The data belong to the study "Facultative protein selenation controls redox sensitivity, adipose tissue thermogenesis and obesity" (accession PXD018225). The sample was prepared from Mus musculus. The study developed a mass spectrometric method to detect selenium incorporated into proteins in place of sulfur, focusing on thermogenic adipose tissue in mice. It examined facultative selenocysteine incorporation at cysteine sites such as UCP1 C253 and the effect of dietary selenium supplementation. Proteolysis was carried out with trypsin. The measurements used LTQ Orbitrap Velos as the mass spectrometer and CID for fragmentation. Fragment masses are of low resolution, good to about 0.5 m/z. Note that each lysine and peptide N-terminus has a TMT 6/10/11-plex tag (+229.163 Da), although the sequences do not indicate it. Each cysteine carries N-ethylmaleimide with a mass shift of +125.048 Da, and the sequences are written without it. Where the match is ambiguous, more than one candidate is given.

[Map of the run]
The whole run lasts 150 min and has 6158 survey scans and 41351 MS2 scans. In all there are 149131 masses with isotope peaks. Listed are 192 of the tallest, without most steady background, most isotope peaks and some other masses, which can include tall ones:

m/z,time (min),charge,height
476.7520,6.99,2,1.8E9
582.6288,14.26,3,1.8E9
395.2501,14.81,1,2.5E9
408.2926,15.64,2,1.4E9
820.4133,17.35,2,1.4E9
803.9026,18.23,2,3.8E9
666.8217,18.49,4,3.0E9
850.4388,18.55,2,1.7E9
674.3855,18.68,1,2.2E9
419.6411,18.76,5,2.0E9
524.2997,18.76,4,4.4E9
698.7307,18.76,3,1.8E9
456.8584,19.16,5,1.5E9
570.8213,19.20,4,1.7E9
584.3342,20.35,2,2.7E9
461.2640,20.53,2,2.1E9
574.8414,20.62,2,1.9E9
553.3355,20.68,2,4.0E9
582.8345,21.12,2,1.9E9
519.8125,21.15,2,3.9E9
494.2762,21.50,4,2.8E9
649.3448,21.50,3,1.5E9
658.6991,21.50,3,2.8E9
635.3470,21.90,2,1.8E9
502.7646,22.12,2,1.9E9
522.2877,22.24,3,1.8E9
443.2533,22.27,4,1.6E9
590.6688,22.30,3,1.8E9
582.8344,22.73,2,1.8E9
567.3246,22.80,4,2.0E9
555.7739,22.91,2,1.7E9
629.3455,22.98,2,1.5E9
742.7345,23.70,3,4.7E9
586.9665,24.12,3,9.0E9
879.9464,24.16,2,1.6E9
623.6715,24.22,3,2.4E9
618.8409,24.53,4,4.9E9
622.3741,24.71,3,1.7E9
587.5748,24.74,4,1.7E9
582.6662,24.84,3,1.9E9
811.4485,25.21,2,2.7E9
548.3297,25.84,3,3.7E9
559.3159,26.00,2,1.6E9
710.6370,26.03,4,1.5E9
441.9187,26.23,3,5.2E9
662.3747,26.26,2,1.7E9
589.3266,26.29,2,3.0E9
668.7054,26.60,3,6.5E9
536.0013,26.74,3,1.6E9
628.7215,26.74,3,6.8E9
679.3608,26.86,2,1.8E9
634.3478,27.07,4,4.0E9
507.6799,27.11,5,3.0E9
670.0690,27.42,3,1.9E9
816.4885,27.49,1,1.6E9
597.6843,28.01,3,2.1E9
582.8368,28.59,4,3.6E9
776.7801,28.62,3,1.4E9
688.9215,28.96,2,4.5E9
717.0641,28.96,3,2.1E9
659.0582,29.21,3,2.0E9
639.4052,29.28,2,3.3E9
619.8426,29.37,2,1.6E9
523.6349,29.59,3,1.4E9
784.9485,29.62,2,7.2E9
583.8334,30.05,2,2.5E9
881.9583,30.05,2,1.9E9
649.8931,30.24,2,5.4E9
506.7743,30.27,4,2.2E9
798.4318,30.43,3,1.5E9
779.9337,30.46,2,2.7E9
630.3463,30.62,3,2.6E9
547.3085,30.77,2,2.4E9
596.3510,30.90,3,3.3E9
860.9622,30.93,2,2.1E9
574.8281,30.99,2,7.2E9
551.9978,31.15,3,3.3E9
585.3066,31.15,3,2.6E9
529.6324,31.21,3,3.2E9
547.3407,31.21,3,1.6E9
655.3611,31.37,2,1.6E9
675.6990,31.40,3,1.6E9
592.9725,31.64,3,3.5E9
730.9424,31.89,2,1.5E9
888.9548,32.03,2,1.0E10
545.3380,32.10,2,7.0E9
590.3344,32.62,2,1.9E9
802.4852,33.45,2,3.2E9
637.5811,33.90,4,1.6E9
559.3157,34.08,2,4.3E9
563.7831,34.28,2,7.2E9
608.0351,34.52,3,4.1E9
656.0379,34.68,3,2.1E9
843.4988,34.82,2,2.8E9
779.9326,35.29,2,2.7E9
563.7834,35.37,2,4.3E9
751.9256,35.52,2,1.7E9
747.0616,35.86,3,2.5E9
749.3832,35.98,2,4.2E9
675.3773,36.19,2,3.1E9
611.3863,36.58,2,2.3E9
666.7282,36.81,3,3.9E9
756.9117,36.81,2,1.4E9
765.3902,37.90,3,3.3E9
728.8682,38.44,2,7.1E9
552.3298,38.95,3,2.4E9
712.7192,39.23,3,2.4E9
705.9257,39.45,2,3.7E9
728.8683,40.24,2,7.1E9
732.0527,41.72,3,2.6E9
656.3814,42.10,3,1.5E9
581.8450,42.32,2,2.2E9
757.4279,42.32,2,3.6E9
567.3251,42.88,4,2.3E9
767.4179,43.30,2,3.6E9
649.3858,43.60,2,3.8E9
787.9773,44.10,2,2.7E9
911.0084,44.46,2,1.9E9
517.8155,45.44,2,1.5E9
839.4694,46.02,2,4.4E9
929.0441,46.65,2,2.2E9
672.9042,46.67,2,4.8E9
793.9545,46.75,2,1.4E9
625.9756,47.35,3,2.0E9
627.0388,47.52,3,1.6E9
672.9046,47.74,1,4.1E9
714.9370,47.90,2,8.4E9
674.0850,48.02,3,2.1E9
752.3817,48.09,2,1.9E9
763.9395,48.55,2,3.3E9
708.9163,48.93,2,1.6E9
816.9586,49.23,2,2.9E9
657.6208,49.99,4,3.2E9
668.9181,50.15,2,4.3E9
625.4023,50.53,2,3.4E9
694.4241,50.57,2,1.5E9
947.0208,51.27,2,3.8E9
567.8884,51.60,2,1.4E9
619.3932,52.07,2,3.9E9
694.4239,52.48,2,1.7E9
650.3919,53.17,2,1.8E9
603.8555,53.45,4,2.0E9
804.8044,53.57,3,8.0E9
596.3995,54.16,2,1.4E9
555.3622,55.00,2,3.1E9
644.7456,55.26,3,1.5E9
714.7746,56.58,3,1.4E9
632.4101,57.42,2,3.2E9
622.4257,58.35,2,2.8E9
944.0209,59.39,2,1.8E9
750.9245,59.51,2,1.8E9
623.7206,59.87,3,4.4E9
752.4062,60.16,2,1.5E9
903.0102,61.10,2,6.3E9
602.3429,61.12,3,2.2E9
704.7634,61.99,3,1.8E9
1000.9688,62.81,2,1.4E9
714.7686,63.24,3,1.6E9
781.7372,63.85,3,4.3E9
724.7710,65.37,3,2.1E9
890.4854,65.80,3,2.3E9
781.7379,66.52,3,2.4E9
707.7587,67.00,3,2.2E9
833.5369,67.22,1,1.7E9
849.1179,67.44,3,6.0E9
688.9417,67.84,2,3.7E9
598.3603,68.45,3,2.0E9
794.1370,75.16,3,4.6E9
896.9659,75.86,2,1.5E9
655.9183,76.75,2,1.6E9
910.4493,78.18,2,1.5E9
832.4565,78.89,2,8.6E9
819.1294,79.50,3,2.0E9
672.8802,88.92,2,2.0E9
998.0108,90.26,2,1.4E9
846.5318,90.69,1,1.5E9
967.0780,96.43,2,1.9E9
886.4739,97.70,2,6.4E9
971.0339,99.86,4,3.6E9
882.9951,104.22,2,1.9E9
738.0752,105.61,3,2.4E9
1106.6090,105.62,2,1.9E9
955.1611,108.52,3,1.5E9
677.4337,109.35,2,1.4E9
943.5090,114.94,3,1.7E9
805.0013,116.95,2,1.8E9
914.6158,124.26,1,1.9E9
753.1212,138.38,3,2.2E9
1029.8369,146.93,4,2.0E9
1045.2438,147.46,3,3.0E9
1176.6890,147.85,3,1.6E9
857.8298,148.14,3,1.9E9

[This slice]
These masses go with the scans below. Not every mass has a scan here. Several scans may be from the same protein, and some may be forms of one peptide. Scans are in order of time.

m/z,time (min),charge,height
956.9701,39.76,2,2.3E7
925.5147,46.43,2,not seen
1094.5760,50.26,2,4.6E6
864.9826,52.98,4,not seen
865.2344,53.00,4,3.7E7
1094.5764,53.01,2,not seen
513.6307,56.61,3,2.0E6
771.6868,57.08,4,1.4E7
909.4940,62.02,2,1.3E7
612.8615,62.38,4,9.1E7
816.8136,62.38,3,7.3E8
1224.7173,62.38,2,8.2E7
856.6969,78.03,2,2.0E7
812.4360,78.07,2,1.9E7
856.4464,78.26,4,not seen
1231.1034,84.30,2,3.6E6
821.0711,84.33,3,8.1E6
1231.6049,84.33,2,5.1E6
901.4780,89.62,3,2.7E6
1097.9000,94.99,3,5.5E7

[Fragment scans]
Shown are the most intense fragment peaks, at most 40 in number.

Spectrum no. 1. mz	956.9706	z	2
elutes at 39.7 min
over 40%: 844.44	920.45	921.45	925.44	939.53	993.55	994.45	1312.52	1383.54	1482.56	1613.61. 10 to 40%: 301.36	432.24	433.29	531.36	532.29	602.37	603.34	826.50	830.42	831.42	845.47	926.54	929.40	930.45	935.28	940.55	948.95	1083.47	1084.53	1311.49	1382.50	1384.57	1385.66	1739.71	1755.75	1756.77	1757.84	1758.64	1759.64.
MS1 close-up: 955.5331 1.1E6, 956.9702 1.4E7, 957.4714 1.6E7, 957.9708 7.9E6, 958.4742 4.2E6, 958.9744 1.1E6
Best candidate: AMVACYPGNGTGYVR [90%]
Source protein: Prolyl hydroxylase EGLN3 (Egln3, Q91UZ4) (or a close relative)
Explained peaks:
m/z 301.36: b1
m/z 432.24: b2
m/z 433.29: b2 isotope
m/z 531.36: b3
m/z 602.37: b4
m/z 603.34: b4 isotope
m/z 830.42: b5
m/z 920.45: y9
m/z 948.95: precursor-NH3++
m/z 993.55: b6
m/z 1083.47: y10
m/z 1311.49: y11
m/z 1382.50: y12

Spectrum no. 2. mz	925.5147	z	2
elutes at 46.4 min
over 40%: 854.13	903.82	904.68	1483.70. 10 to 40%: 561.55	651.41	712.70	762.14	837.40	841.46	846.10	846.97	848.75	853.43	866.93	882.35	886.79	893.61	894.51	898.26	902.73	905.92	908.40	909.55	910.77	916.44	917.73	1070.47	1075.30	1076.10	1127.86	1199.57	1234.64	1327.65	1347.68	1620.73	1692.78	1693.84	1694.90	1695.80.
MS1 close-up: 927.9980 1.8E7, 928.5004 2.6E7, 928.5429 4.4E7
Best candidate: HGVQECILLVTQR [99%]
Source protein: Rho guanine nucleotide exchange factor 2 (Arhgef2, Q60875)
Explained peaks:
m/z 651.41: b4
m/z 916.44: precursor-H2O++
m/z 1070.47: y8
m/z 1199.57: y9
m/z 1234.64: b8
m/z 1327.65: y10
m/z 1347.68: b9
m/z 1483.70: y12

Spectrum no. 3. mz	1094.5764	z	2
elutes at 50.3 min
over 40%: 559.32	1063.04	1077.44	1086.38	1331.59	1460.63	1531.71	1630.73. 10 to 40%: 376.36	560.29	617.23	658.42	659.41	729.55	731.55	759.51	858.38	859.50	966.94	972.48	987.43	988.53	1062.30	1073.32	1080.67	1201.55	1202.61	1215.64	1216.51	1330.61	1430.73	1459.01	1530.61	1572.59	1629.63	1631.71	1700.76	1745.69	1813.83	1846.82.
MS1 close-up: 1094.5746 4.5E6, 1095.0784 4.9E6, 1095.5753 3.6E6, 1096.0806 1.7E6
Best candidate: LTDVAEECQNNQLK [99%]
Source protein: 1-phosphatidylinositol 4,5-bisphosphate phosphodiesterase beta-1 (Plcb1, Q9Z1B3)
Explained peaks:
m/z 376.36: y1
m/z 559.32: b3
m/z 560.29: b3 isotope
m/z 617.23: y3
m/z 658.42: b4
m/z 729.55: b5
m/z 731.55: y4
m/z 858.38: b6
m/z 859.50: b6 isotope
m/z 987.43: b7
m/z 1086.38: precursor-NH3++
m/z 1201.55: y7
m/z 1215.64: b8
m/z 1216.51: b8 isotope
m/z 1330.61: y8
m/z 1530.61: y10
m/z 1629.63: y11

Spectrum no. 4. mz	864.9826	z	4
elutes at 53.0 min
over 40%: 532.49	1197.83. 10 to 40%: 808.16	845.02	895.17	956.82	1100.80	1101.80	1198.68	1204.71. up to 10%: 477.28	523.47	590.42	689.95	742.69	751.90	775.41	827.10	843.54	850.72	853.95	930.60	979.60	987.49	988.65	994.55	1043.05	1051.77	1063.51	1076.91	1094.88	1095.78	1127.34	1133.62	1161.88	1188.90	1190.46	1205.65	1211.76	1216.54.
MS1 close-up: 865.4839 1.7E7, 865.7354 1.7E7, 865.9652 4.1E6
Best candidate: TYPKDPYQEEKWPQGFGQLTK [90%]
Source protein: Lysosomal acid phosphatase (Acp2, P24638)
Explained peaks:
m/z 477.28: y2
m/z 532.49: b5++
m/z 590.42: y3
m/z 751.90: b12+++
m/z 775.41: y5
m/z 827.10: b14+++
m/z 895.17: b16+++
m/z 956.82: b18+++
m/z 979.60: y7
m/z 994.55: b19+++ or y13-H2O++
m/z 1063.51: b5
m/z 1127.34: b12++
m/z 1197.83: y16++
m/z 1204.71: y9
m/z 1205.65: y9 isotope

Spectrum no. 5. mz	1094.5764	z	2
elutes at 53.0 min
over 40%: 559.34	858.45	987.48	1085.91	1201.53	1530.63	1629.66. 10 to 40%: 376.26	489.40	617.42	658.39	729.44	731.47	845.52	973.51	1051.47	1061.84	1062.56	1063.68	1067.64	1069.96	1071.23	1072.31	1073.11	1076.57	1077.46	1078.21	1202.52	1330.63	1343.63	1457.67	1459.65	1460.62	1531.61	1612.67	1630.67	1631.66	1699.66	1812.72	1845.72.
Same precursor as scan 3, but 3 min later. Recurring here: that scan's b7, y1, y3, y4, y7, y8, y10 and y11.
Best candidate: LTDVAEECQNNQLK [99%]
Source protein: 1-phosphatidylinositol 4,5-bisphosphate phosphodiesterase beta-1 (Plcb1, Q9Z1B3)
Explained peaks:
m/z 376.26: y1
m/z 489.40: y2
m/z 559.34: b3
m/z 617.42: y3
m/z 658.39: b4
m/z 729.44: b5
m/z 731.47: y4
m/z 845.52: y5
m/z 858.45: b6
m/z 973.51: y6
m/z 987.48: b7
m/z 1085.91: precursor-H2O++
m/z 1201.53: y7
m/z 1202.52: y7 isotope
m/z 1330.63: y8
m/z 1343.63: b9
m/z 1457.67: b10
m/z 1459.65: y9
m/z 1460.62: y9 isotope
m/z 1530.63: y10
m/z 1531.61: y10 isotope
m/z 1612.67: y11-NH3
m/z 1629.66: y11
m/z 1630.67: y11 isotope
m/z 1699.66: b12
m/z 1812.72: b13
m/z 1845.72: y13

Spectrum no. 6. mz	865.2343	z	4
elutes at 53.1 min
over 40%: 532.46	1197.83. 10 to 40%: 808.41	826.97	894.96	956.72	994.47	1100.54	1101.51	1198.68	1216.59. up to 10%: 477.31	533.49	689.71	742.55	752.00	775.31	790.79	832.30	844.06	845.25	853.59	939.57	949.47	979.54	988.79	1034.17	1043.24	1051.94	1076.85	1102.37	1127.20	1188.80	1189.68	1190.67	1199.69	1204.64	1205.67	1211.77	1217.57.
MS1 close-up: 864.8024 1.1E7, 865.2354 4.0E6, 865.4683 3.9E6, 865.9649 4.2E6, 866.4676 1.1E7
Best candidate: TYPKDPYQEEKWPQGFGQLTK via the M+1 peak [98%]
Source protein: Lysosomal acid phosphatase (Acp2, P24638)
Explained peaks:
m/z 477.31: y2
m/z 532.46: b5++
m/z 752.00: b12+++
m/z 775.31: y5
m/z 826.97: b14+++
m/z 894.96: b16+++
m/z 956.72: b18+++
m/z 979.54: y7
m/z 988.79: y19+++
m/z 994.47: b19+++ or y13-H2O++
m/z 1034.17: b11++
m/z 1127.20: b12++
m/z 1197.83: y16++
m/z 1204.64: y9
m/z 1205.67: y9 isotope

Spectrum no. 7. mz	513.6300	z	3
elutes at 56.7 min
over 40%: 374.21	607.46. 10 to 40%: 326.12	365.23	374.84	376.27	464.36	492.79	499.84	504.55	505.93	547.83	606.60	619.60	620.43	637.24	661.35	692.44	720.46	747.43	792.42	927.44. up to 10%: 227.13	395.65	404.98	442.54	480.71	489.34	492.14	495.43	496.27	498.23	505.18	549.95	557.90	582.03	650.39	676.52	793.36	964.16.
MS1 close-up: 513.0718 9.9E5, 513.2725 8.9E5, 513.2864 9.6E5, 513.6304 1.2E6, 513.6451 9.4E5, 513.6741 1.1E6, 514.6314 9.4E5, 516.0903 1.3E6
Best candidate: AGFVGMPPPALPR [45%] / none of these [55%]
Source protein: Rho guanine nucleotide exchange factor 2 (Arhgef2, Q60875), if the peptide is right
Explained peaks:
m/z 326.12: y6++
m/z 374.21: y7++
m/z 505.18: b3
m/z 650.39: y6
m/z 661.35: b5
m/z 747.43: y7
m/z 792.42: b6
m/z 793.36: b6 isotope

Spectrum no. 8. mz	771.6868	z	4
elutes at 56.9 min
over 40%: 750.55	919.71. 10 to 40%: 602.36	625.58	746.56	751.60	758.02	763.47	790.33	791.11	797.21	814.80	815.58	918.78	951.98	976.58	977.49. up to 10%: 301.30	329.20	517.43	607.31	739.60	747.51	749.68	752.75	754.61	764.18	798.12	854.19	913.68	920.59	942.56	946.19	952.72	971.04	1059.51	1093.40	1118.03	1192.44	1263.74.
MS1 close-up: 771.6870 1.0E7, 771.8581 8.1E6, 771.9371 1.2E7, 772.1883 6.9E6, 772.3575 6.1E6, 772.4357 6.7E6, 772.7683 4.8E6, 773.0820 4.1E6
Best candidate: VPVILVGNKVDLESEREVSSNEGR [90%]
Source protein: Ras-related protein Rap-2a (Rap2a, Q80ZJ1)
Explained peaks:
m/z 301.30: a1
m/z 329.20: b1
m/z 517.43: y9++
m/z 625.58: y11++
m/z 746.56: y13++
m/z 797.21: b11++
m/z 951.98: b22+++
m/z 952.72: b14-H2O++
m/z 1118.03: y18++

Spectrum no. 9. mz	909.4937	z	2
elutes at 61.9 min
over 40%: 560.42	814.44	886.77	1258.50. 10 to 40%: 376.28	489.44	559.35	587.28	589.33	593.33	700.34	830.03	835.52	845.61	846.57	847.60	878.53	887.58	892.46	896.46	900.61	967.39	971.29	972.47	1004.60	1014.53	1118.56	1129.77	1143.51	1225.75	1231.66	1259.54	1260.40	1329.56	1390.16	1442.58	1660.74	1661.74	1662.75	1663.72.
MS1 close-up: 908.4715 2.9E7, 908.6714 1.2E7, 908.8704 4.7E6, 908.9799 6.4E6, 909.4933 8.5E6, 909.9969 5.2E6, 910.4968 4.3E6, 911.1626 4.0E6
Best candidate: CELNVTEDALK [99%]
Source protein: ATP-dependent clpX-like chaperone, mitochondrial (Clpx, Q9JHS4)
Explained peaks:
m/z 376.28: y1
m/z 489.44: y2
m/z 559.35: a2
m/z 560.42: y3
m/z 587.28: b2
m/z 700.34: b3
m/z 814.44: b4
m/z 896.46: b5-NH3
m/z 900.61: precursor-H2O++
m/z 1004.60: y7
m/z 1014.53: b6
m/z 1118.56: y8
m/z 1143.51: b7
m/z 1231.66: y9
m/z 1258.50: b8
m/z 1259.54: b8 isotope
m/z 1329.56: b9
m/z 1442.58: b10

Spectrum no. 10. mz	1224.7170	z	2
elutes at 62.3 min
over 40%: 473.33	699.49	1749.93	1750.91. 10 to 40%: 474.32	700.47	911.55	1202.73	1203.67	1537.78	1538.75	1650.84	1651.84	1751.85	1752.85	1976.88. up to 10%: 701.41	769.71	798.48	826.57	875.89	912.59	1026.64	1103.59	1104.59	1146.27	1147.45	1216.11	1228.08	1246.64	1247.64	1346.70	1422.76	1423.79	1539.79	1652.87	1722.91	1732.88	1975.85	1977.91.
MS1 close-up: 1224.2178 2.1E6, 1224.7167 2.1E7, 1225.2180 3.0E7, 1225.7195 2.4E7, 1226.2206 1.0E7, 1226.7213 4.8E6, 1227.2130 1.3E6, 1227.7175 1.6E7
Best candidate: KGMNTLVGYDLVPEPK [90%]
Source protein: Cytochrome c oxidase subunit 5A, mitochondrial (Cox5a, P12787)
Explained peaks:
m/z 473.33: y2
m/z 474.32: y2 isotope
m/z 699.49: y4
m/z 700.47: y4 isotope
m/z 769.71: b10++
m/z 798.48: y5
m/z 875.89: b12++
m/z 911.55: y6
m/z 912.59: y6 isotope
m/z 1026.64: y7
m/z 1103.59: b6
m/z 1202.73: b7
m/z 1203.67: b7 isotope
m/z 1246.64: y9
m/z 1422.76: b9
m/z 1537.78: b10
m/z 1650.84: b11
m/z 1732.88: b12-NH3
m/z 1749.93: b12
m/z 1975.85: b14

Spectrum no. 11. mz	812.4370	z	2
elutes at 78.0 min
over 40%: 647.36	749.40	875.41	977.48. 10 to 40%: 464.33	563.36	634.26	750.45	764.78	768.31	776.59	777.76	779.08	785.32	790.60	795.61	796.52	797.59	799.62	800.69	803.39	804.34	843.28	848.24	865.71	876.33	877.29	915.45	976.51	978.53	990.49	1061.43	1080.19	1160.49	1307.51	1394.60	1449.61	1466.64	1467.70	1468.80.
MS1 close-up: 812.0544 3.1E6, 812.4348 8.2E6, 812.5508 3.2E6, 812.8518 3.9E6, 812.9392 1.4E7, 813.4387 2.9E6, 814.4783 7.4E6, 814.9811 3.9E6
Best candidate: SFVADVEPIFDR [99%]
Source protein: Prolyl hydroxylase EGLN3 (Egln3, Q91UZ4)
Explained peaks:
m/z 464.33: b2
m/z 563.36: b3
m/z 634.26: b4
m/z 647.36: y5
m/z 749.40: b5
m/z 750.45: b5 isotope
m/z 776.59: y6
m/z 803.39: precursor-H2O++
m/z 875.41: y7
m/z 876.33: y7 isotope
m/z 977.48: b7
m/z 978.53: b7 isotope
m/z 990.49: y8
m/z 1061.43: y9
m/z 1160.49: y10
m/z 1307.51: y11
m/z 1449.61: b11

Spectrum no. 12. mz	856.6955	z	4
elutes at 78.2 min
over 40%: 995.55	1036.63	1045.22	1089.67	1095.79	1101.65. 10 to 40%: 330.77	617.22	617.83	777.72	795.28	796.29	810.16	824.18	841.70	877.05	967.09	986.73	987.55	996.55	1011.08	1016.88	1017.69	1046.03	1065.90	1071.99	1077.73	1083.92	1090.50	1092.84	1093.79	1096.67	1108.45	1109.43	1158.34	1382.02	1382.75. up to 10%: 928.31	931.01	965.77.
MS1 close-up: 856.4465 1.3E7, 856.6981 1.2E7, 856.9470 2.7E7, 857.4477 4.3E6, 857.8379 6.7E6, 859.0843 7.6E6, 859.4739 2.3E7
Best candidate: YASEDAELLLVGNKLDCETDREISR via the M+1 peak [95%]
Source protein: Ras-related protein Rab-12 (Rab12, P35283)
Explained peaks:
m/z 330.77: y5++
m/z 617.22: y9++
m/z 795.28: b5
m/z 796.29: b5 isotope
m/z 810.16: y18+++
m/z 877.05: y20+++
m/z 967.09: y13++
m/z 995.55: y14++
m/z 1011.08: y24+++ or b22-H2O+++
m/z 1016.88: b22+++
m/z 1045.22: y15++
m/z 1095.79: b16++
m/z 1101.65: y16++
m/z 1108.45: b8
m/z 1109.43: b8 isotope
m/z 1158.34: y17++
m/z 1382.02: b20++

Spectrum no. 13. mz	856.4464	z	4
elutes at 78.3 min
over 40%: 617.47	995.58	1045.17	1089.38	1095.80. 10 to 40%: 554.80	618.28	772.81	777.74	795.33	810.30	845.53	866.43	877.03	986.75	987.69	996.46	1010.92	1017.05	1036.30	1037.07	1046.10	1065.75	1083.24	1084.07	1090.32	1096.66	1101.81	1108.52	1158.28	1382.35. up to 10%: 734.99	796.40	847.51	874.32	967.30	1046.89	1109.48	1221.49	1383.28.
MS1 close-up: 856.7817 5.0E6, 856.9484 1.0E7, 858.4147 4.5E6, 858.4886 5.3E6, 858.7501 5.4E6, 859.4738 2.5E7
Best candidate: YASEDAELLLVGNKLDCETDREISR [99%]
Source protein: Ras-related protein Rab-12 (Rab12, P35283)
Explained peaks:
m/z 617.47: y9++
m/z 734.99: y16+++
m/z 795.33: b5
m/z 796.40: b5 isotope
m/z 810.30: y18+++
m/z 866.43: b6
m/z 877.03: y20+++
m/z 995.58: y14++ or b7
m/z 1017.05: b22+++
m/z 1045.17: y15++
m/z 1095.80: b16++
m/z 1101.81: y16++
m/z 1108.52: b8
m/z 1109.48: b8 isotope
m/z 1158.28: y17++
m/z 1221.49: b9
m/z 1382.35: b20++

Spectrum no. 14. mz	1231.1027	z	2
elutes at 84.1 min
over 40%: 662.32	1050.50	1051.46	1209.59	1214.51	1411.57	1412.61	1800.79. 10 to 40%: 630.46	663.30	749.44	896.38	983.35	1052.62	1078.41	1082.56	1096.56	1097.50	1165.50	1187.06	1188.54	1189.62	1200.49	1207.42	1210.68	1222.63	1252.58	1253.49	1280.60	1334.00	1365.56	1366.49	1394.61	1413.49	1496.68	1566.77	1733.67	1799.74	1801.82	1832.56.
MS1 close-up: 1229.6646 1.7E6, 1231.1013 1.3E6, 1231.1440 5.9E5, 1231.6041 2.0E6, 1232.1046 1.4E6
Best candidate: GEMDSFSLISDSAYVAQNAAR [90%]
Source protein: Activating signal cointegrator 1 complex subunit 3 (Ascc3, E9PZJ8)
Explained peaks:
m/z 630.46: y6
m/z 662.32: b4
m/z 663.30: b4 isotope
m/z 749.44: b5
m/z 896.38: b6
m/z 983.35: b7
m/z 1050.50: y10
m/z 1051.46: y10 isotope
m/z 1078.41: b8-H2O
m/z 1096.56: b8
m/z 1097.50: b8 isotope
m/z 1165.50: y11
m/z 1209.59: b9
m/z 1210.68: b9 isotope
m/z 1252.58: y12
m/z 1365.56: y13
m/z 1411.57: b11
m/z 1799.74: y17

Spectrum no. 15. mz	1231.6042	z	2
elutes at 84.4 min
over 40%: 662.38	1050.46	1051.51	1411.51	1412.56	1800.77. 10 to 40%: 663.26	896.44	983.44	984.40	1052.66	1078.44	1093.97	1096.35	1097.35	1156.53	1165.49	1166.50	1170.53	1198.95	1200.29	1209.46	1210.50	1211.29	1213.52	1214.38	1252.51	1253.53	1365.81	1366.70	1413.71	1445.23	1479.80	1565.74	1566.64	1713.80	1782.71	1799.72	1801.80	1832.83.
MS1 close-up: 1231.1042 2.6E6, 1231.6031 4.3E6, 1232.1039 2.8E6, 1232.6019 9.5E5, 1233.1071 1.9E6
Best candidate: GEMDSFSLISDSAYVAQNAAR via the M+1 peak [75%] / GEMDSFSLISDSAYVAQN(+0.98)AAR [10%] / none of these [15%]
Source protein: Activating signal cointegrator 1 complex subunit 3 (Ascc3, E9PZJ8)
Explained peaks (top candidate):
m/z 662.38: b4
m/z 663.26: b4 isotope
m/z 896.44: b6
m/z 983.44: b7
m/z 1050.46: y10
m/z 1051.51: y10 isotope
m/z 1078.44: b8-H2O
m/z 1096.35: b8
m/z 1097.35: b8 isotope
m/z 1165.49: y11
m/z 1209.46: b9
m/z 1210.50: b9 isotope
m/z 1252.51: y12
m/z 1253.53: y12 isotope
m/z 1365.81: y13
m/z 1411.51: b11
m/z 1565.74: y15
m/z 1566.64: y15 isotope
m/z 1782.71: y17-NH3
m/z 1799.72: y17

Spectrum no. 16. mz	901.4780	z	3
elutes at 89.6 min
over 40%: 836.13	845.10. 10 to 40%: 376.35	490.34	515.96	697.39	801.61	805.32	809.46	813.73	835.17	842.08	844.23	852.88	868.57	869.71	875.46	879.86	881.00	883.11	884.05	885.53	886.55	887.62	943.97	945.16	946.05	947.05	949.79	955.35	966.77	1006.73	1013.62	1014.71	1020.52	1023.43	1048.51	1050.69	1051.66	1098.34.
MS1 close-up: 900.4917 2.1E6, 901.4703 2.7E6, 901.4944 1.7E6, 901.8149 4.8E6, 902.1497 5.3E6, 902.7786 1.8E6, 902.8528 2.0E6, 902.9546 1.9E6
Best candidate: LIMNPSYYSLGDVSQDSINK [90%]
Source protein: Activating signal cointegrator 1 complex subunit 3 (Ascc3, E9PZJ8)
Explained peaks:
m/z 376.35: y1
m/z 490.34: y2
m/z 805.32: y5
m/z 842.08: b13++
m/z 868.57: b6-NH3
m/z 885.53: b6 or b14++
m/z 949.79: b15++
m/z 1020.52: y7
m/z 1048.51: b7
m/z 1050.69: b17++

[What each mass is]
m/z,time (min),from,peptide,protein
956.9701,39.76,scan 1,AMVACYPGNGTGYVR,Egln3 (or a close relative)
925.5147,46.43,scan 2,HGVQECILLVTQR,Arhgef2
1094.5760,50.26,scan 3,LTDVAEECQNNQLK,Plcb1
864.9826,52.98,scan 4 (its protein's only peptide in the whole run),TYPKDPYQEEKWPQGFGQLTK,Acp2 (rests on one peptide)
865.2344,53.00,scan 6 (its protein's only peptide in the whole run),TYPKDPYQEEKWPQGFGQLTK via the M+1 peak,Acp2 (rests on one peptide)
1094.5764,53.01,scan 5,LTDVAEECQNNQLK,Plcb1
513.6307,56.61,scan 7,AGFVGMPPPALPR (only a guess),"Arhgef2, if the peptide is right"
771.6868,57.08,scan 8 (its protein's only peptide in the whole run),VPVILVGNKVDLESEREVSSNEGR,Rap2a (rests on one peptide)
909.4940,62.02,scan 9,CELNVTEDALK,Clpx
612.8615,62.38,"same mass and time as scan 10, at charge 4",KGMNTLVGYDLVPEPK,Cox5a
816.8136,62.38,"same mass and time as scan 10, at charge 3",KGMNTLVGYDLVPEPK,Cox5a
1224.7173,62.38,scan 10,KGMNTLVGYDLVPEPK,Cox5a
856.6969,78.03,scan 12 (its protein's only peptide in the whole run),YASEDAELLLVGNKLDCETDREISR via the M+1 peak,Rab12 (rests on one peptide)
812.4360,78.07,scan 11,SFVADVEPIFDR,Egln3
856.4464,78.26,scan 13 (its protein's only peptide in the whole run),YASEDAELLLVGNKLDCETDREISR,Rab12 (rests on one peptide)
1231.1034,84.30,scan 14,GEMDSFSLISDSAYVAQNAAR,Ascc3
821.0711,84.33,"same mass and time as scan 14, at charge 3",GEMDSFSLISDSAYVAQNAAR,Ascc3
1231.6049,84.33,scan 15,GEMDSFSLISDSAYVAQNAAR via the M+1 peak (uncertain),Ascc3
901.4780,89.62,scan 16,LIMNPSYYSLGDVSQDSINK,Ascc3
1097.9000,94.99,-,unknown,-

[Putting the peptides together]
- Scans 1 and 11: 2 peptides of Prolyl hydroxylase EGLN3 (Egln3, Q91UZ4). These scans cover residues 120-134 and 173-184 of its 239 residues. 1 of the peptides could also come from a close relative.
- Scans 14, 15 and 16: 2 peptides of Activating signal cointegrator 1 complex subunit 3 (Ascc3, E9PZJ8). These scans cover residues 1069-1089 and 1764-1783 of its 2198 residues.